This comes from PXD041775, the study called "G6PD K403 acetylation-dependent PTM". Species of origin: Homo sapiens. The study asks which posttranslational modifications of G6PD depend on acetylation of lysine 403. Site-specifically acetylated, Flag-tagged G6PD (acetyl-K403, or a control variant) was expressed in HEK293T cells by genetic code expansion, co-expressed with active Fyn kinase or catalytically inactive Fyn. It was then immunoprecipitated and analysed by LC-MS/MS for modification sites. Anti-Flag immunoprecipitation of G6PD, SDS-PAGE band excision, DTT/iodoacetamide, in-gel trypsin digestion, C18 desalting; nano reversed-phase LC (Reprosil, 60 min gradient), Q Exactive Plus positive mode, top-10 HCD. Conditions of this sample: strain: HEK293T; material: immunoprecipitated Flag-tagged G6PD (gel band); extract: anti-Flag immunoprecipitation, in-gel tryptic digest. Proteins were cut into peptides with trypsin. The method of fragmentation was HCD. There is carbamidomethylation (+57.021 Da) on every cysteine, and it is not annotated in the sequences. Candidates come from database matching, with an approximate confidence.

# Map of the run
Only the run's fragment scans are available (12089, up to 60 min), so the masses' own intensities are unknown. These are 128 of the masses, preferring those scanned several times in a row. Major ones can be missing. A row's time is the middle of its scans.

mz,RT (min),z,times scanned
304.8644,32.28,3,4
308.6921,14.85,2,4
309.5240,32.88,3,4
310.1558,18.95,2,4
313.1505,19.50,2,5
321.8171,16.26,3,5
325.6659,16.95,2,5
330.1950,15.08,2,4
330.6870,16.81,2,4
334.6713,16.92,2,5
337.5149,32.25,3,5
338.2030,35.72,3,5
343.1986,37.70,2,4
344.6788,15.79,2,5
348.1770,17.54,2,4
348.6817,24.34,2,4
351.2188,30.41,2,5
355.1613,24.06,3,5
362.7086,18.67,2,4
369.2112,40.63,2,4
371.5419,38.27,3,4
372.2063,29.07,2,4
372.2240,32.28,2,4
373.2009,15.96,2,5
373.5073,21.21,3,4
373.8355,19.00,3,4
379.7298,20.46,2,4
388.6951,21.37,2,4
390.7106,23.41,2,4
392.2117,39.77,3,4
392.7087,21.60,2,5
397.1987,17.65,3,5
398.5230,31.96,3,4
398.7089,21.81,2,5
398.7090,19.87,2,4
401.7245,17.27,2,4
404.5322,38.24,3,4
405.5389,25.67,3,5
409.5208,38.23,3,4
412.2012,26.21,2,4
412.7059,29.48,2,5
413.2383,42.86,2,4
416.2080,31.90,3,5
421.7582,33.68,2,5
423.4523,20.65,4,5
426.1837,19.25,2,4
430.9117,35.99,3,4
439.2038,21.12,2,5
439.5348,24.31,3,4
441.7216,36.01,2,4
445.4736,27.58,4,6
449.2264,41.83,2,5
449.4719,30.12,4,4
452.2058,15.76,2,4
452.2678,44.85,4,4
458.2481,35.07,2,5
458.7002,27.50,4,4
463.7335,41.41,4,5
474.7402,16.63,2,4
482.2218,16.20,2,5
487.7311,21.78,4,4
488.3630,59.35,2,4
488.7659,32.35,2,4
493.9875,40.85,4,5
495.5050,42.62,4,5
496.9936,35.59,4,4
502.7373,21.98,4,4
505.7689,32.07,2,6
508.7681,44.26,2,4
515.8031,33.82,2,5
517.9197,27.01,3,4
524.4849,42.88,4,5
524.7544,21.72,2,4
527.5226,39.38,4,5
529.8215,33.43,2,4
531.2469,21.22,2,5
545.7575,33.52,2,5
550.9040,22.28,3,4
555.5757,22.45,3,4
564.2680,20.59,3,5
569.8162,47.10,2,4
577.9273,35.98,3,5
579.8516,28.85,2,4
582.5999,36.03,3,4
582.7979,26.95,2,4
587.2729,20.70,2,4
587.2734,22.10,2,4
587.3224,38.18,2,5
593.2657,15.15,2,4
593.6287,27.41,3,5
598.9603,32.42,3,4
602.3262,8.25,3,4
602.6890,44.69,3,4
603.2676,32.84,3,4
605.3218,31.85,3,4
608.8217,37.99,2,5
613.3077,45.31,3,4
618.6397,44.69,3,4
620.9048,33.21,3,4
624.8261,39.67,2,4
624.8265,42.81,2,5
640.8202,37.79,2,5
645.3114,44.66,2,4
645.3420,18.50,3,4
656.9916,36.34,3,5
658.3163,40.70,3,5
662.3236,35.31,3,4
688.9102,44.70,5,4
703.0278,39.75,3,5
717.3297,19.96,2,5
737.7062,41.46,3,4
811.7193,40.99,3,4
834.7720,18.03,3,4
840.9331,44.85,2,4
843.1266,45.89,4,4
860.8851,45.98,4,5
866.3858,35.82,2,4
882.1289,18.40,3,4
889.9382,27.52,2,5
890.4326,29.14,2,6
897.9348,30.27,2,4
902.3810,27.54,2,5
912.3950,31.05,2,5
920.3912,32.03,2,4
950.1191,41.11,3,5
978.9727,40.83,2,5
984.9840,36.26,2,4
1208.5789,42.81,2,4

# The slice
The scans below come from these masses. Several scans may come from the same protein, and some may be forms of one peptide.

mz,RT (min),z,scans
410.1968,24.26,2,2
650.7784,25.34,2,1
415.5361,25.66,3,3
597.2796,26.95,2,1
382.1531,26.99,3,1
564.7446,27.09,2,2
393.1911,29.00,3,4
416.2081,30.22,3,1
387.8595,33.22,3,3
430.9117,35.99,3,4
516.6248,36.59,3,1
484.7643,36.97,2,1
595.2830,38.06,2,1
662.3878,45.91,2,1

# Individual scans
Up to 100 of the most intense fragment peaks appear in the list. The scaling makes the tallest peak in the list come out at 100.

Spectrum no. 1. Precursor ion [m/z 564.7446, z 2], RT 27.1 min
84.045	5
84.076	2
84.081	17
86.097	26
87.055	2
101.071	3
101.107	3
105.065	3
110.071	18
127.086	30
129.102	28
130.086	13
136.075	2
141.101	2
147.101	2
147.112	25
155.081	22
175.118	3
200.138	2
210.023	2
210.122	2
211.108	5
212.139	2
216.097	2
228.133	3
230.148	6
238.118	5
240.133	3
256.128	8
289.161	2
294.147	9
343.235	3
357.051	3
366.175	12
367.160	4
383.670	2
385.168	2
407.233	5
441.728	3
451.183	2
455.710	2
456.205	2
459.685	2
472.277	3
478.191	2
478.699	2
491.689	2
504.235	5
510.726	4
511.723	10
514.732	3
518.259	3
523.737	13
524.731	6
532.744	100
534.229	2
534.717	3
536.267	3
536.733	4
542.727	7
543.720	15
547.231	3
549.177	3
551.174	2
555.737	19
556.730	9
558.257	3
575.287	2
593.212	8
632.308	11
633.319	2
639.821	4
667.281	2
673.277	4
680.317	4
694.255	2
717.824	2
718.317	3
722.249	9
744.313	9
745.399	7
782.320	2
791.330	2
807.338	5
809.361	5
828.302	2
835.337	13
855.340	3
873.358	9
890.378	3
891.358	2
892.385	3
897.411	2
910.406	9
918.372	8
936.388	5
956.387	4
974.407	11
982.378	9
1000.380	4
Peaks accounted for: 147.112 -> y1, 294.147 -> y2, 407.233 -> y3, 536.267 -> y4, 673.277 -> y5, 744.313 -> y6, 873.358 -> y7, 974.407 -> y8, 155.081 -> b2, 256.128 -> b3, 385.168 -> b4, 456.205 -> b5, 593.212 -> b6, 722.249 -> b7, 835.337 -> b8, 982.378 -> b9, 129.102 -> y1-H2O, 130.086 -> y1-NH3, 230.148 -> y2-CH4SO, 472.277 -> y4-CH4SO, 518.259 -> y4-H2O, 680.317 -> y6-CH4SO, 809.361 -> y7-CH4SO, 855.340 -> y7-H2O, 910.406 -> y8-CH4SO, 956.387 -> y8-H2O, 478.699 -> y8-H2O^2, 238.118 -> b3-H2O, 367.160 -> b4-H2O, 918.372 -> b9-CH4SO, 127.086 -> a2, 228.133 -> a3, 694.255 -> a7, 807.338 -> a8, 532.744 -> precursor-CH4SO^2, 555.737 -> precursor-H2O^2, 84.045 -> E-H2O immonium, 84.081 -> K-NH3 immonium, 86.097 -> L/I immonium, 101.107 -> K immonium
Call: GPTEADELM(+15.99)K with a sodium ion in place of a proton (+21.982 Da) (unlocalised)
Certainty: 0.90

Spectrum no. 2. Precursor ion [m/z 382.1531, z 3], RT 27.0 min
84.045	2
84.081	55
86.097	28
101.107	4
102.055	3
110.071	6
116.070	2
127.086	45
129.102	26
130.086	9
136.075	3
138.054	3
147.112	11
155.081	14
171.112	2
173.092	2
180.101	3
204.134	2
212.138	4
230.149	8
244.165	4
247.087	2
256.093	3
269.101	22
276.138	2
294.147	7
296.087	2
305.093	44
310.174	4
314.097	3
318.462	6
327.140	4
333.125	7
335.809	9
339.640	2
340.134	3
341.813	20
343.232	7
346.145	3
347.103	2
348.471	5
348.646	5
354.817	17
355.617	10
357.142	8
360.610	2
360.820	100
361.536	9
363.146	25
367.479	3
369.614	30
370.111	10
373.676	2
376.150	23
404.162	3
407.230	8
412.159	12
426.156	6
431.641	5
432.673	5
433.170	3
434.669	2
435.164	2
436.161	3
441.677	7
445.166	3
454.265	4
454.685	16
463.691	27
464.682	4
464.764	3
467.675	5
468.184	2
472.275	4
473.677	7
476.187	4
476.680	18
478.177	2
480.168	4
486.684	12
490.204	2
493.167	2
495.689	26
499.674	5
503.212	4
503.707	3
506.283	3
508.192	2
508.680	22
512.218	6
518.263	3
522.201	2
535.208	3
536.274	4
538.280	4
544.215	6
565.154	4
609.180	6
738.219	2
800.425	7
Compared with scan 1, this peptide measures about 15.96 Da heavier. The peaks in common include that scan's b2, y1, y2, y3 and y4. Moved by the same mass: scan 1's b6 to 609.180, b7 to 738.219.
Peaks accounted for: 147.112 -> y1, 294.147 -> y2, 407.230 -> y3, 536.274 -> y4, 445.166 -> y7^2, 495.689 -> y8^2, 544.215 -> y9^2, 363.146 -> y9^3, 155.081 -> b2, 609.180 -> b6, 738.219 -> b7, 129.102 -> y1-H2O, 130.086 -> y1-NH3, 230.149 -> y2-CH4SO, 276.138 -> y2-H2O, 343.232 -> y3-CH4SO, 472.275 -> y4-CH4SO, 518.263 -> y4-H2O, 436.161 -> y7-H2O^2, 463.691 -> y8-CH4SO^2, 486.684 -> y8-H2O^2, 512.218 -> y9-CH4SO^2, 535.208 -> y9-H2O^2, 127.086 -> a2, 360.820 -> precursor-CH4SO^3, 376.150 -> precursor-H2O^3, 84.045 -> E-H2O immonium, 84.081 -> K-NH3 immonium, 86.097 -> L/I immonium, 101.107 -> K immonium, 102.055 -> E immonium
Call: GPTEADELM(+15.99)K and a calcium ion in place of two protons (+37.947 Da), position not fixed by the fragments
Certainty: 0.90

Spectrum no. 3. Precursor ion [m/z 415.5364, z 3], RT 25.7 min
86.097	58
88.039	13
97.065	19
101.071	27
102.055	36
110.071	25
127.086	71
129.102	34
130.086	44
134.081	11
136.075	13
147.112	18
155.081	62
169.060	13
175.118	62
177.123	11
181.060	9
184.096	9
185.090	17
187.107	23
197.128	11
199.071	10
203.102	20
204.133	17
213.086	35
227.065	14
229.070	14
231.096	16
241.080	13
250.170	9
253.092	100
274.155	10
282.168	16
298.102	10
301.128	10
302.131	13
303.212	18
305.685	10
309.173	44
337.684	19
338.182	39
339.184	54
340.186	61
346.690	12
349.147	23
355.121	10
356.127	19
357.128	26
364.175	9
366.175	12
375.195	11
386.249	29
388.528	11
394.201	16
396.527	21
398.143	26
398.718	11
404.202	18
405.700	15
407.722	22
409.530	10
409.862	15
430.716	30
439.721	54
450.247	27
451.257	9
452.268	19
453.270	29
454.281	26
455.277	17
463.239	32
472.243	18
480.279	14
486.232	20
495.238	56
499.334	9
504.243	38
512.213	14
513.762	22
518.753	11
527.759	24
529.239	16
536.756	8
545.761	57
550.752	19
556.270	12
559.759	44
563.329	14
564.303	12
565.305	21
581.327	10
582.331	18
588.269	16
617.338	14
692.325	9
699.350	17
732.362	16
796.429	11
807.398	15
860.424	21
Peaks accounted for: 175.118 -> y1, 303.212 -> y2, 450.247 -> y3, 563.329 -> y4, 282.168 -> y4^2, 346.690 -> y5^2, 807.398 -> y6, 404.202 -> y6^2, 439.721 -> y7^2, 504.243 -> y8^2, 545.761 -> y9^2, 364.175 -> y9^3, 396.527 -> y10^3, 155.081 -> b2, 386.249 -> y3-CH4SO, 499.334 -> y4-CH4SO, 250.170 -> y4-CH4SO^2, 337.684 -> y5-H2O^2, 860.424 -> y7-H2O, 407.722 -> y7-CH4SO^2, 430.716 -> y7-H2O^2, 472.243 -> y8-CH4SO^2, 495.238 -> y8-H2O^2, 513.762 -> y9-CH4SO^2, 536.756 -> y9-H2O^2, 349.147 -> b4-H2O, 127.086 -> a2, 394.201 -> precursor-CH4SO^3, 409.530 -> precursor-H2O^3, 409.862 -> precursor-NH3^3, 86.097 -> L/I immonium, 88.039 -> D immonium, 102.055 -> E immonium
Call: GPT(-18.01)EADELM(+15.99)KR
Certainty: 0.50
Other contenders: GPTE(-18.01)ADELM(+15.99)KR (confidence 0.35)
The fragments leave the site open.

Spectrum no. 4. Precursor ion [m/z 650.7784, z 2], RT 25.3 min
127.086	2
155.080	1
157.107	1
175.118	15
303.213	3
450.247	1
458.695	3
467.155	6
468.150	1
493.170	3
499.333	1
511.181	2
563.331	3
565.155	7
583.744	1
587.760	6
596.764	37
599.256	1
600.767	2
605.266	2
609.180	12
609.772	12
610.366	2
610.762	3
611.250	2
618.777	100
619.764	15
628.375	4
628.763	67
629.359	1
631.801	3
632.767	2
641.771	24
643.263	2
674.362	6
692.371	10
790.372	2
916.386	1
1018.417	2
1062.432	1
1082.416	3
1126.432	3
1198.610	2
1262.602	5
Relative to scan 2, this peptide measures about 156.10 Da heavier. The peaks in common include that scan's b2 and b6. Shifted by that mass: that scan's y1 to 303.213 (y2 here), y2 to 450.247 (y3 here), y3 to 563.331 (y4 here), y4 to 692.371 (y5 here).
Peaks accounted for: 175.118 -> y1, 303.213 -> y2, 450.247 -> y3, 563.331 -> y4, 692.371 -> y5, 916.386 -> y7, 458.695 -> y7^2, 155.080 -> b2, 609.180 -> b6, 1126.432 -> b10, 157.107 -> y1-H2O, 499.333 -> y4-CH4SO, 628.375 -> y5-CH4SO, 674.362 -> y5-H2O, 1062.432 -> b10-CH4SO, 127.086 -> a2, 618.777 -> precursor-CH4SO^2, 641.771 -> precursor-H2O^2
Call: GPTEADELM(+15.99)KR + a calcium ion in place of two protons (+37.947 Da) (site open)
Certainty: 0.90

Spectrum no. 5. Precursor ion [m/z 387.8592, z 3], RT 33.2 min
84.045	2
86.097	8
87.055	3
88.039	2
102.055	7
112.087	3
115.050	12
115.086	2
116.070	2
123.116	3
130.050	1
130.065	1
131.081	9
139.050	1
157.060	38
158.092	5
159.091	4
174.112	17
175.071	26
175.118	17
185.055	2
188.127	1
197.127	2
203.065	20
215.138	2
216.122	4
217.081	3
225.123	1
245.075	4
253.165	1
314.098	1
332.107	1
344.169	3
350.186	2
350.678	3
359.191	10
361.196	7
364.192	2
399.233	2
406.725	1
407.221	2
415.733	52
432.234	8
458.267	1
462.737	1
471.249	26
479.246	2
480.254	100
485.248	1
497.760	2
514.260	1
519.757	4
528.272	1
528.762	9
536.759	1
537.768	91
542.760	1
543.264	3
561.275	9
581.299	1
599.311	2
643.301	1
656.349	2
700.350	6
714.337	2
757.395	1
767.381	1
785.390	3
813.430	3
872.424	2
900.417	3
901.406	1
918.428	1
Peaks accounted for: 175.118 -> y1, 361.196 -> y2, 432.234 -> y3, 561.275 -> y4, 359.191 -> y5^2, 415.733 -> y6^2, 480.254 -> y7^2, 537.768 -> y8^2, 203.065 -> b2, 332.107 -> b3, 158.092 -> y1-NH3, 344.169 -> y2-NH3, 543.264 -> y4-H2O, 700.350 -> y5-NH3, 350.186 -> y5-H2O^2, 350.678 -> y5-NH3^2, 813.430 -> y6-NH3, 406.725 -> y6-H2O^2, 407.221 -> y6-NH3^2, 471.249 -> y7-H2O^2, 528.762 -> y8-H2O^2, 185.055 -> b2-H2O, 314.098 -> b3-H2O, 175.071 -> a2, 217.081 -> internal DE-CO, 245.075 -> internal DE, 399.233 -> internal ELR, 514.260 -> internal DELR, 528.272 -> internal ELRE, 84.045 -> E-H2O immonium, 86.097 -> L/I immonium, 88.039 -> D immonium, 102.055 -> E immonium, 112.087 -> R-NH3 immonium, 159.091 -> W immonium
Call: SDELREAWR
Certainty: 0.99

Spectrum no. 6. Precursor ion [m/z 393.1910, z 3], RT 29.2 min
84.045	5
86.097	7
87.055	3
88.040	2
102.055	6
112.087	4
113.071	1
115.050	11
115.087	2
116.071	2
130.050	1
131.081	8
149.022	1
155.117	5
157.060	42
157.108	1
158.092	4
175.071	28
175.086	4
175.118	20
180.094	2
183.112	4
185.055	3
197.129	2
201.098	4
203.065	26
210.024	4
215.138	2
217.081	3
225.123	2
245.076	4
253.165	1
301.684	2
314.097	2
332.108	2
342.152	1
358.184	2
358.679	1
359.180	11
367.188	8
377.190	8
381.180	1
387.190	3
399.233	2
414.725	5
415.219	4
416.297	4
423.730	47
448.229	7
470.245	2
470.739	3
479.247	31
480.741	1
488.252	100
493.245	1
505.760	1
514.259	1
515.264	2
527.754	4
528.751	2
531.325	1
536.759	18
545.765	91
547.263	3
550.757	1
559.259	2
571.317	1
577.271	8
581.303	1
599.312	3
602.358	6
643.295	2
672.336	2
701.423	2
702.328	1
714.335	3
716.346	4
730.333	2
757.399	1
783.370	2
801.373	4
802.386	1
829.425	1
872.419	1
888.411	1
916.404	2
Against scan 5, this peptide measures about 16.00 Da heavier. Shared peaks include scan 5's b2, b3 and y1. Moved by the same mass, divided by the ion's charge: that scan's y2 to 377.190, y3 to 448.229, y4 to 577.271, y5^2 to 367.188, y6^2 to 423.730.
Peaks accounted for: 175.118 -> y1, 377.190 -> y2, 448.229 -> y3, 577.271 -> y4, 367.188 -> y5^2, 423.730 -> y6^2, 488.252 -> y7^2, 545.765 -> y8^2, 203.065 -> b2, 332.108 -> b3, 730.333 -> b6, 801.373 -> b7, 157.108 -> y1-H2O, 158.092 -> y1-NH3, 359.180 -> y2-H2O, 559.259 -> y4-H2O, 716.346 -> y5-NH3, 358.184 -> y5-H2O^2, 358.679 -> y5-NH3^2, 829.425 -> y6-NH3, 414.725 -> y6-H2O^2, 415.219 -> y6-NH3^2, 479.247 -> y7-H2O^2, 536.759 -> y8-H2O^2, 185.055 -> b2-H2O, 314.097 -> b3-H2O, 175.071 -> a2, 387.190 -> precursor-H2O^3, 217.081 -> internal DE-CO, 245.076 -> internal DE, 399.233 -> internal ELR, 514.259 -> internal DELR, 84.045 -> E-H2O immonium, 86.097 -> L/I immonium, 88.040 -> D immonium, 102.055 -> E immonium, 112.087 -> R-NH3 immonium
Call: SDELREAW(+15.99)R
Certainty: 0.90

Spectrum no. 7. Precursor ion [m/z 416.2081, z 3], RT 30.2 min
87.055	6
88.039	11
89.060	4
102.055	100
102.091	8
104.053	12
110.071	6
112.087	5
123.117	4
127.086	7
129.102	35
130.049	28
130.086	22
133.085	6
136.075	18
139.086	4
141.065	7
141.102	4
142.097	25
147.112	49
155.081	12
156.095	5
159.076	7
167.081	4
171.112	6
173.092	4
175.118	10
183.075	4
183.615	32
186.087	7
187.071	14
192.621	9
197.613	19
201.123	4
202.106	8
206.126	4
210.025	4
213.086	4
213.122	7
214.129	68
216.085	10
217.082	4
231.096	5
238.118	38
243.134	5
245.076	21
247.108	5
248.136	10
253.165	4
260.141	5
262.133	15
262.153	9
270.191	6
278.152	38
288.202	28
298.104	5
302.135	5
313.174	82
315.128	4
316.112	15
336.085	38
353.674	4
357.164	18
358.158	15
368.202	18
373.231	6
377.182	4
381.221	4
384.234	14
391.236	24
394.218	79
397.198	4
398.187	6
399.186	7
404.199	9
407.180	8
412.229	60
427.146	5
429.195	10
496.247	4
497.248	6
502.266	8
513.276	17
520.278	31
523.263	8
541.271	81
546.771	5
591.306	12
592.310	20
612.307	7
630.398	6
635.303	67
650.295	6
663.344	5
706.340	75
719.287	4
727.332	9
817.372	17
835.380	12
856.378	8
Peaks accounted for: 147.112 -> y1, 278.152 -> y2, 391.236 -> y3, 520.278 -> y4, 635.303 -> y5, 706.340 -> y6, 353.674 -> y6^2, 835.380 -> y7, 214.129 -> b2, 156.095 -> b3^2, 412.229 -> b4, 541.271 -> b5, 612.307 -> b6, 727.332 -> b7, 856.378 -> b8, 129.102 -> y1-H2O, 130.086 -> y1-NH3, 260.141 -> y2-H2O, 502.266 -> y4-H2O, 817.372 -> y7-H2O, 394.218 -> b4-H2O, 197.613 -> b4-H2O^2, 523.263 -> b5-H2O, 262.133 -> b5-H2O^2, 384.234 -> a4, 513.276 -> a5, 127.086 -> internal GP-CO, 155.081 -> internal GP, 159.076 -> internal AD-CO, 187.071 -> internal AD, 213.086 -> internal TE-H2O, 217.082 -> internal DE-CO, 231.096 -> internal TE, 243.134 -> internal EL, 245.076 -> internal DE, 298.104 -> internal EAD-H2O, 302.135 -> internal TEA, 316.112 -> internal EAD, 358.158 -> internal DEL, 399.186 -> internal PTEA, 429.195 -> internal ADEL, 88.039 -> D immonium, 102.055 -> E immonium, 104.053 -> M immonium, 112.087 -> R-NH3 immonium
Call: RGPTEADELMK
Certainty: 0.99

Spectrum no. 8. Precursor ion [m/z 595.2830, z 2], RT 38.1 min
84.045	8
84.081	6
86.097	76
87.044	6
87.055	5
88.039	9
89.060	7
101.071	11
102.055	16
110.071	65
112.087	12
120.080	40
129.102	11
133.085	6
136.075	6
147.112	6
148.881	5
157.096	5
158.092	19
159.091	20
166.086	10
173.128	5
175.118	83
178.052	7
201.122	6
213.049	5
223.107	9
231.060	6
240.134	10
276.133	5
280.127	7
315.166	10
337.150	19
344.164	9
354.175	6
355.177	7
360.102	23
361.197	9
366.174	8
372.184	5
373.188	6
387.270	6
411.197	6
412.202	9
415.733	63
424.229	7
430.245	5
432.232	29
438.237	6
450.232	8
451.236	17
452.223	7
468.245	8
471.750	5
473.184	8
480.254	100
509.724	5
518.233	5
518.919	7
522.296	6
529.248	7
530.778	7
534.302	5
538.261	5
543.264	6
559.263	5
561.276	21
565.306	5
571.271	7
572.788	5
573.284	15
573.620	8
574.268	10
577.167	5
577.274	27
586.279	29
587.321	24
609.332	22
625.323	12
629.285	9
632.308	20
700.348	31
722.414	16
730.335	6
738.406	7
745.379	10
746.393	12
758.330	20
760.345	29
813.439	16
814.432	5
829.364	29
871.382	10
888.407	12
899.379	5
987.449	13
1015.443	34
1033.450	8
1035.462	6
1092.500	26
Compared with scan 5, this peptide measures about 28.00 Da heavier. Shared peaks include scan 5's y1, y2, y3, y4, y6^2 and y7^2. Moved by the same mass: scan 5's b2 to 231.060, b3 to 360.102.
Peaks accounted for: 175.118 -> y1, 361.197 -> y2, 432.232 -> y3, 561.276 -> y4, 415.733 -> y6^2, 480.254 -> y7^2, 231.060 -> b2, 360.102 -> b3, 473.184 -> b4, 629.285 -> b5, 758.330 -> b6, 829.364 -> b7, 1015.443 -> b8, 158.092 -> y1-NH3, 543.264 -> y4-H2O, 700.348 -> y5-NH3, 813.439 -> y6-NH3, 213.049 -> b2-H2O, 88.039 -> a1, 730.335 -> a6, 987.449 -> a8, 586.279 -> precursor-H2O^2, 84.045 -> E-H2O immonium, 86.097 -> L/I immonium, 102.055 -> E immonium, 112.087 -> R-NH3 immonium, 159.091 -> W immonium
Call: (+27.99)-SDELREAWR
Certainty: 0.70
Other contenders: S(+27.99)DELREAWR (confidence 0.20)
The fragments leave the site open.

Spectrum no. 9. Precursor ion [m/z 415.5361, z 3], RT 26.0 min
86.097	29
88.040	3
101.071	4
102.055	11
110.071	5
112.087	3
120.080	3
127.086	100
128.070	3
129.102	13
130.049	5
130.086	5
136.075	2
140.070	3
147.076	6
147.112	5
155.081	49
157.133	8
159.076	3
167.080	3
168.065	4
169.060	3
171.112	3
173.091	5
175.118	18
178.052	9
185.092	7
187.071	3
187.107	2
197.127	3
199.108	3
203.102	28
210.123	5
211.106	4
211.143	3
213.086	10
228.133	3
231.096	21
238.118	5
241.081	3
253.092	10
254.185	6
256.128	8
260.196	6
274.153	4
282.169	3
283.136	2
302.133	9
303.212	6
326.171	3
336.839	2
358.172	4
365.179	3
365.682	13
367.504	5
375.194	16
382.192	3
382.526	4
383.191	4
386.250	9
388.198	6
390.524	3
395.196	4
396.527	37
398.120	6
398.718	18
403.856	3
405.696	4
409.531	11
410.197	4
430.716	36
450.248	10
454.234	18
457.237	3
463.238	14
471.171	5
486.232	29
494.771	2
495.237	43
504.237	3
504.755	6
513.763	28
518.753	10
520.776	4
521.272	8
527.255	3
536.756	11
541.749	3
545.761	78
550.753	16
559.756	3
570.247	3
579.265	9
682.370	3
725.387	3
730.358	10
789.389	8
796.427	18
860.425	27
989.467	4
Against scan 4, this peptide measures about 55.96 Da lighter. Recurring here: scan 4's b2, y1, y2 and y3. Shifted by that mass, divided by the ion's charge: that scan's y7 to 860.425, y7^2 to 430.716.
Peaks accounted for: 175.118 -> y1, 303.212 -> y2, 450.248 -> y3, 282.169 -> y4^2, 789.389 -> y6, 395.196 -> y6^2, 860.425 -> y7, 430.716 -> y7^2, 989.467 -> y8, 495.237 -> y8^2, 545.761 -> y9^2, 396.527 -> y10^3, 155.081 -> b2, 256.128 -> b3, 386.250 -> y3-CH4SO, 725.387 -> y6-CH4SO, 796.427 -> y7-CH4SO, 398.718 -> y7-CH4SO^2, 463.238 -> y8-CH4SO^2, 486.232 -> y8-H2O^2, 513.763 -> y9-CH4SO^2, 536.756 -> y9-H2O^2, 238.118 -> b3-H2O, 127.086 -> a2, 228.133 -> a3, 409.531 -> precursor-H2O^3, 169.060 -> internal AD(-18.01), 171.112 -> internal PT-CO, 199.108 -> internal PT, 203.102 -> internal TE-CO, 213.086 -> internal TE-H2O, 231.096 -> internal TE, 302.133 -> internal TEA, 86.097 -> L/I immonium, 102.055 -> E immonium, 112.087 -> R-NH3 immonium
Call: GPTEAD(-18.01)ELM(+15.99)KR
Certainty: 0.60
Other contenders: GPTEADE(-18.01)LM(+15.99)KR (confidence 0.25)
The fragments leave the site open.

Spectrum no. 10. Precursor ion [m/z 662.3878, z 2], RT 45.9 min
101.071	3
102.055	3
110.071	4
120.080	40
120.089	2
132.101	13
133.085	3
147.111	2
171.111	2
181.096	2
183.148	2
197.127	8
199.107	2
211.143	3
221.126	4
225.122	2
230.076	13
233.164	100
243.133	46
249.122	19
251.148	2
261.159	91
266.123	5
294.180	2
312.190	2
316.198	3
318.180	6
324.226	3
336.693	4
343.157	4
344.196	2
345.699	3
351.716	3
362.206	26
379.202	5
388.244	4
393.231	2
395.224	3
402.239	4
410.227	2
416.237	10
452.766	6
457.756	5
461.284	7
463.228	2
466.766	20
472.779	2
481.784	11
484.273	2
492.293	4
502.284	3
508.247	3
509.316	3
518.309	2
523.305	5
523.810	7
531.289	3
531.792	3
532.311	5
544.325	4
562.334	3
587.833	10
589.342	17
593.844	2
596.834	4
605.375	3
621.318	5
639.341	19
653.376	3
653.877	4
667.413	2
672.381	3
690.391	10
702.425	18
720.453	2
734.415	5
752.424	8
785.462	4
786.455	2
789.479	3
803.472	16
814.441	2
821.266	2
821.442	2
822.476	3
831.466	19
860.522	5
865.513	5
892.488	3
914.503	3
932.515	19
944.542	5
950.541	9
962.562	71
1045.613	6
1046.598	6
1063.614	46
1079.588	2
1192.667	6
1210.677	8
Peaks accounted for: 132.101 -> y1, 502.284 -> y4, 639.341 -> y5, 752.424 -> y6, 865.513 -> y7, 962.562 -> y8, 481.784 -> y8^2, 1210.677 -> y10, 261.159 -> b2, 362.206 -> b3, 822.476 -> b7, 950.541 -> b8, 1063.614 -> b9, 532.311 -> b9^2, 1192.667 -> b10, 596.834 -> b10^2, 243.133 -> y2-H2O, 484.273 -> y4-H2O, 734.415 -> y6-H2O, 944.542 -> y8-H2O, 472.779 -> y8-H2O^2, 344.196 -> b3-H2O, 667.413 -> b6-H2O, 466.766 -> b8-H2O^2, 1045.613 -> b9-H2O, 1046.598 -> b9-NH3, 523.305 -> b9-H2O^2, 587.833 -> b10-H2O^2, 233.164 -> a2, 653.376 -> precursor-H2O^2, 653.877 -> precursor-NH3^2, 171.111 -> internal TP-CO, 181.096 -> internal TP-H2O, 183.148 -> internal PL-CO, 199.107 -> internal TP, 211.143 -> internal PL, 221.126 -> internal FT-CO, 249.122 -> internal FT, 251.148 -> internal LH, 266.123 -> internal HQ, 294.180 -> internal TPL-H2O, 312.190 -> internal TPL, 324.226 -> internal PLL, 461.284 -> internal PLLH, 492.293 -> internal LLHQ, 508.247 -> internal HQIE, 589.342 -> internal PLLHQ, 702.425 -> internal PLLHQI, 101.071 -> Q immonium, 102.055 -> E immonium, 110.071 -> H immonium, 120.080 -> F immonium
Call: IFTPLLHQIEL
Certainty: 0.99

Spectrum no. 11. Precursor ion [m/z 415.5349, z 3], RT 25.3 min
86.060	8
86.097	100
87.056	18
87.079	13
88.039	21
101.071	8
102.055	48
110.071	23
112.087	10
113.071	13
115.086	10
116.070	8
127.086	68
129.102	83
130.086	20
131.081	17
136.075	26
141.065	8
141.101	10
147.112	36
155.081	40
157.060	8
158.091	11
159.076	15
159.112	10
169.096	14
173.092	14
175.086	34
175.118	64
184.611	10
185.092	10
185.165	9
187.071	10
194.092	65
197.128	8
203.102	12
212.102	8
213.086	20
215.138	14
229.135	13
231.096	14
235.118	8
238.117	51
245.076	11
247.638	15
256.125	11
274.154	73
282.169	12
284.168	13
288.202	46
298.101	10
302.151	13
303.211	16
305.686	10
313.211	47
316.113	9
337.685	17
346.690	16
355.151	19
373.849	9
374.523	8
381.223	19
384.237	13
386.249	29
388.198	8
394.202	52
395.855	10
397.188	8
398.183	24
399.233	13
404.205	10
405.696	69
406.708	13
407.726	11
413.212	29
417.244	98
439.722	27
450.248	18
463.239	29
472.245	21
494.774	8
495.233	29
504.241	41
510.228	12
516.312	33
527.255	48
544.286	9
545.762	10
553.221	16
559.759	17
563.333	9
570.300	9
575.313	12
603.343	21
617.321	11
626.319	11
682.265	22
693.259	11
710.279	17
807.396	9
Compared with scan 4, this peptide measures about 55.96 Da lighter. Shared peaks include scan 4's b2, y1, y2, y3 and y4. Shifted by that mass: that scan's b6 to 553.221.
Peaks accounted for: 175.118 -> y1, 303.211 -> y2, 450.248 -> y3, 563.333 -> y4, 282.169 -> y4^2, 346.690 -> y5^2, 807.396 -> y6, 404.205 -> y6^2, 439.722 -> y7^2, 495.233 -> y8^2, 545.762 -> y9^2, 155.081 -> b2, 256.125 -> b3, 553.221 -> b6, 682.265 -> b7, 158.091 -> y1-NH3, 386.249 -> y3-CH4SO, 337.685 -> y5-H2O^2, 407.726 -> y7-CH4SO^2, 463.239 -> y8-CH4SO^2, 238.117 -> b3-H2O, 127.086 -> a2, 394.202 -> precursor-CH4SO^3, 298.101 -> internal E(-18.01)AD, 316.113 -> internal ADE, 86.097 -> L/I immonium, 88.039 -> D immonium, 102.055 -> E immonium, 112.087 -> R-NH3 immonium
Call: GPTE(-18.01)ADELM(+15.99)KR
Certainty: 0.65
Other contenders: GPT(-18.01)EADELM(+15.99)KR (confidence 0.25)
The fragments leave the site open.

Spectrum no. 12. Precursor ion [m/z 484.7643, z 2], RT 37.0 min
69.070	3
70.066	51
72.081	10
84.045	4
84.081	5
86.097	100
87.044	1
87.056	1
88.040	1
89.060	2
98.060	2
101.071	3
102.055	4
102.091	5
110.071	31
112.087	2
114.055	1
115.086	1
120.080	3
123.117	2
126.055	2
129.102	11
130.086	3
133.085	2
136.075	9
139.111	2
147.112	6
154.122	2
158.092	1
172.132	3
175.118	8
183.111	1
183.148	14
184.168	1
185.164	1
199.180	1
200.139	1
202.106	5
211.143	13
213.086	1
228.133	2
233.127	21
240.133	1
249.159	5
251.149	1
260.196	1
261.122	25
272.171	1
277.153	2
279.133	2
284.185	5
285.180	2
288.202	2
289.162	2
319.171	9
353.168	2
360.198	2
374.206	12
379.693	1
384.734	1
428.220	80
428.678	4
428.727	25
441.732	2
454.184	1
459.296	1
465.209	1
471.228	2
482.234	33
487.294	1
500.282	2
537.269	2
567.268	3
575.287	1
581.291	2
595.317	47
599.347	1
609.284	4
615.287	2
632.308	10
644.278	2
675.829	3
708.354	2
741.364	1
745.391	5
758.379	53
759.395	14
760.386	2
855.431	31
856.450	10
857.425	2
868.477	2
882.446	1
Peaks accounted for: 175.118 -> y1, 319.171 -> y3, 482.234 -> y4, 595.317 -> y5, 758.379 -> y6, 379.693 -> y6^2, 855.431 -> y7, 428.220 -> y7^2, 211.143 -> b2, 374.206 -> b3, 487.294 -> b4, 158.092 -> y1-NH3, 465.209 -> y4-NH3, 183.148 -> a2, 459.296 -> a4, 233.127 -> internal PY-CO, 249.159 -> internal YI-CO, 261.122 -> internal PY, 277.153 -> internal YI, 537.269 -> internal PYIY, 70.066 -> P immonium, 86.097 -> L/I immonium, 112.087 -> R-NH3 immonium, 136.075 -> Y immonium
Call: IPYIYGSR
Certainty: 0.99

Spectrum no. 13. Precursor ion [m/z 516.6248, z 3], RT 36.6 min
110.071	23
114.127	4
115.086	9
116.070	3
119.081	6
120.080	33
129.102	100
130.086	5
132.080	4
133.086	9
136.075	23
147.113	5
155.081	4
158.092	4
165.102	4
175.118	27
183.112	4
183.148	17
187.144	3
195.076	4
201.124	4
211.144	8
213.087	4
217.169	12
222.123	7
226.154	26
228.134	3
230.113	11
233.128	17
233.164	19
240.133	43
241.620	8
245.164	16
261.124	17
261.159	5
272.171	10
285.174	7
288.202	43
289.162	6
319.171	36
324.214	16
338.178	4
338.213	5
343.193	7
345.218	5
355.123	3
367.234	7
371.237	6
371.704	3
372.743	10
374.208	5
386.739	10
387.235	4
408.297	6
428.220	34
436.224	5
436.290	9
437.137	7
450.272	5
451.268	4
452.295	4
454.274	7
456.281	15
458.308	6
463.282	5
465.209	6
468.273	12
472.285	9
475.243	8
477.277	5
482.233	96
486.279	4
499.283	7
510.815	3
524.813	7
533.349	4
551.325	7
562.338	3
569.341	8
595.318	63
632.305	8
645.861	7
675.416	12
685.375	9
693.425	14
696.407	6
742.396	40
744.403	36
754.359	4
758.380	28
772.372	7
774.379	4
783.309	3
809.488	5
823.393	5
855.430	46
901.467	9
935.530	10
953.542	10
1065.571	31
Against scan 12, the neutral mass is about 579.34 Da heavier. Recurring here: that scan's y1, y3, y4, y5, y6, y7 and y7^2. Shifted by that mass: scan 12's b3 to 953.542 (b8 here).
Peaks accounted for: 175.118 -> y1, 319.171 -> y3, 482.233 -> y4, 241.620 -> y4^2, 595.318 -> y5, 758.380 -> y6, 855.430 -> y7, 428.220 -> y7^2, 1065.571 -> y9, 645.861 -> y11^2, 693.425 -> b6, 953.542 -> b8, 477.277 -> b8^2, 158.092 -> y1-NH3, 465.209 -> y4-NH3, 240.133 -> b2-H2O, 562.338 -> b5-H2O, 675.416 -> b6-H2O, 338.213 -> b6-H2O^2, 386.739 -> b7-H2O^2, 935.530 -> b8-H2O, 468.273 -> b8-H2O^2, 524.813 -> b9-H2O^2, 183.148 -> internal PI-CO, 211.144 -> internal PI, 226.154 -> internal KP, 233.128 -> internal PY-CO, 261.124 -> internal PY, 374.208 -> internal IPY, 436.290 -> internal PKPI, 696.407 -> internal PKPIPY, 136.075 -> Y immonium
Call: EKPKPIPYIYGSR
Certainty: 0.99

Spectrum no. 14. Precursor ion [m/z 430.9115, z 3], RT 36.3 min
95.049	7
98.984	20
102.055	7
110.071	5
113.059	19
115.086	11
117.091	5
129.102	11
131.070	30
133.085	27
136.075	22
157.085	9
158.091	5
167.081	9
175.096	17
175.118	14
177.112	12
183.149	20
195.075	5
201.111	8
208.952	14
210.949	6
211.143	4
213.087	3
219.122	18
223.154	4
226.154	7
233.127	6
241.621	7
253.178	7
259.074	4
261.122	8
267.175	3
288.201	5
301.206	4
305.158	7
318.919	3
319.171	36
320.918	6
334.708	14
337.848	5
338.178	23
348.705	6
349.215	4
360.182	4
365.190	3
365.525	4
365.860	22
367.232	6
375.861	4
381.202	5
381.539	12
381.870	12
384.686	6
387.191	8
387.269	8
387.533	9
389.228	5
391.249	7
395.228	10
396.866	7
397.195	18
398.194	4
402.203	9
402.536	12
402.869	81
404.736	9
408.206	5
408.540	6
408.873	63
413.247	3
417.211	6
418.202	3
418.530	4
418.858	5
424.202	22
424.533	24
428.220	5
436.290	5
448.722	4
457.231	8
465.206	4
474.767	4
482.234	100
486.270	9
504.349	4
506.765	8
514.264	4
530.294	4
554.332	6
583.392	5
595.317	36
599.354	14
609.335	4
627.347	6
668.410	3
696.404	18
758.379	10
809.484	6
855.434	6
Against scan 13, the neutral mass is about 257.14 Da lighter. The peaks in common include scan 13's y1, y3, y4, y4^2, y5, y6, y7 and y7^2. Shifted by that mass, divided by the ion's charge: that scan's b6 to 436.290 (b4 here), b8 to 696.404 (b6 here), b8^2 to 348.705 (b6^2 here).
Peaks accounted for: 175.118 -> y1, 319.171 -> y3, 482.234 -> y4, 241.621 -> y4^2, 595.317 -> y5, 758.379 -> y6, 855.434 -> y7, 428.220 -> y7^2, 226.154 -> b2, 436.290 -> b4, 267.175 -> b5^2, 696.404 -> b6, 348.705 -> b6^2, 809.484 -> b7, 158.091 -> y1-NH3, 465.206 -> y4-NH3, 668.410 -> a6, 136.075 -> Y immonium
Call: PKPIPYIYGSR
Certainty: 0.99

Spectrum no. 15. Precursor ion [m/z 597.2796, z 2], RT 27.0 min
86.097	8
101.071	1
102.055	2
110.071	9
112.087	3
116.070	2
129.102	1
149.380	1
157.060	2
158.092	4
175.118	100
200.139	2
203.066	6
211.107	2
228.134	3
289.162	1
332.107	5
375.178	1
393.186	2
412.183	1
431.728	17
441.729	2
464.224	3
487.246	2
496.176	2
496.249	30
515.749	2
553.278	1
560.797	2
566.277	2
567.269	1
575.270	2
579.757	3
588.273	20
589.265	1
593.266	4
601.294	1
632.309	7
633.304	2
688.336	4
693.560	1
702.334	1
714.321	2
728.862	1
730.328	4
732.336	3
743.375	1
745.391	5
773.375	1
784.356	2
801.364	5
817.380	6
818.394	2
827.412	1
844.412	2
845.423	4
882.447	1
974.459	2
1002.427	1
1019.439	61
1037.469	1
Compared with scan 5, the neutral mass is about 31.99 Da heavier. Shared peaks include that scan's b2, b3 and y1. Moved by the same mass, divided by the ion's charge: that scan's y2 to 393.186, y3 to 464.224, y4 to 593.266, y6^2 to 431.728, y7^2 to 496.249.
Peaks accounted for: 175.118 -> y1, 393.186 -> y2, 464.224 -> y3, 593.266 -> y4, 431.728 -> y6^2, 496.249 -> y7^2, 203.066 -> b2, 332.107 -> b3, 601.294 -> b5, 730.328 -> b6, 801.364 -> b7, 1019.439 -> b8, 158.092 -> y1-NH3, 375.178 -> y2-H2O, 732.336 -> y5-NH3, 845.423 -> y6-NH3, 974.459 -> y7-NH3, 487.246 -> y7-H2O^2, 702.334 -> a6, 773.375 -> a7, 588.273 -> precursor-H2O^2, 86.097 -> L/I immonium, 102.055 -> E immonium, 112.087 -> R-NH3 immonium
Call: SDELREAW(+31.99)R
Certainty: 0.90

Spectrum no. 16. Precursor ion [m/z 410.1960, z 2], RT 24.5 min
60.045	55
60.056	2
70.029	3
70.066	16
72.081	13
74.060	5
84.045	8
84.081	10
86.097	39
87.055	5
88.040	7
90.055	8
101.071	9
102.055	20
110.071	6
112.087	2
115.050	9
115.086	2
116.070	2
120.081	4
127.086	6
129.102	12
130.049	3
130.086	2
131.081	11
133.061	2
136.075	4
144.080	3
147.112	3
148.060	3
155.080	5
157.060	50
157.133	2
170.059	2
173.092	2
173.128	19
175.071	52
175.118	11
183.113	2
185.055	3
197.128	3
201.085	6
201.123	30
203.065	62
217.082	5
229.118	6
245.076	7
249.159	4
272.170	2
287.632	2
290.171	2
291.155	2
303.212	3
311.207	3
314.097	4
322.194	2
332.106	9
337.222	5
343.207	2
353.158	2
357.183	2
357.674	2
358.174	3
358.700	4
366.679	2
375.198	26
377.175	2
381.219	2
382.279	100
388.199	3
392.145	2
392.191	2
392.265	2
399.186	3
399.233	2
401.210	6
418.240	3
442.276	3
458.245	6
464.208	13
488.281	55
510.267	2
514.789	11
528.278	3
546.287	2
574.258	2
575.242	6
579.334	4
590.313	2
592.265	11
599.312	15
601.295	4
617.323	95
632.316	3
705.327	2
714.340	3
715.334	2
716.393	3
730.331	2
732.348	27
Compared with scan 5, the neutral mass is about 342.18 Da lighter. Shared peaks include that scan's b2 and b3. Moved by the same mass, divided by the ion's charge: that scan's y3 to 90.055 (y1 here), y8^2 to 366.679 (y6^2 here).
Peaks accounted for: 90.055 -> y1, 375.198 -> y3, 488.281 -> y4, 617.323 -> y5, 732.348 -> y6, 366.679 -> y6^2, 203.065 -> b2, 332.106 -> b3, 601.295 -> b5, 730.331 -> b6, 201.085 -> y2-H2O, 357.183 -> y3-H2O, 358.174 -> y3-NH3, 599.312 -> y5-H2O, 714.340 -> y6-H2O, 715.334 -> y6-NH3, 357.674 -> y6-H2O^2, 185.055 -> b2-H2O, 314.097 -> b3-H2O, 60.045 -> a1, 175.071 -> a2, 217.082 -> internal DE-CO, 245.076 -> internal DE, 399.233 -> internal ELR, 528.278 -> internal ELRE, 84.045 -> E-H2O immonium, 86.097 -> L/I immonium, 88.040 -> D immonium, 102.055 -> E immonium, 112.087 -> R-NH3 immonium
Call: SDELREA
Certainty: 0.99

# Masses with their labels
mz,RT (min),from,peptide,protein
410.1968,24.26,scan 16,SDELREA,G6PD
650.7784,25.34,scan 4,GPTEADELM(+15.99)KR with a calcium ion in place of two protons (+37.947 Da); the site is not settled,G6PD
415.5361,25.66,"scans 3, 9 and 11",GPTE(-18.01)ADELM(+15.99)KR (site uncertain),G6PD
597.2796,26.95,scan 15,SDELREAW(+31.99)R,G6PD
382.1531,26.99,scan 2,GPTEADELM(+15.99)K with a calcium ion in place of two protons (+37.947 Da) (unlocalised),G6PD
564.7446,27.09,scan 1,"GPTEADELM(+15.99)K and a sodium ion in place of a proton (+21.982 Da), position not fixed by the fragments",G6PD
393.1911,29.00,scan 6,SDELREAW(+15.99)R,G6PD
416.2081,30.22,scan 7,RGPTEADELMK,G6PD
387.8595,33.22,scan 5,SDELREAWR,G6PD
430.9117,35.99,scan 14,PKPIPYIYGSR,G6PD
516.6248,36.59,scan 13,EKPKPIPYIYGSR,G6PD
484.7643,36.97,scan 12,IPYIYGSR,G6PD
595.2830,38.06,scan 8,(+27.99)-SDELREAWR (site uncertain),G6PD
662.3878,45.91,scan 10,IFTPLLHQIEL,G6PD

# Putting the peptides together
- Scans 1, 2, 3, 4, 5, 6, 7, 8, 9, 10, 11, 12, 13, 14, 15 and 16: 9 peptides of Glucose-6-phosphate 1-dehydrogenase (G6PD, P11413). These scans cover residues 455-498 of its 515 residues.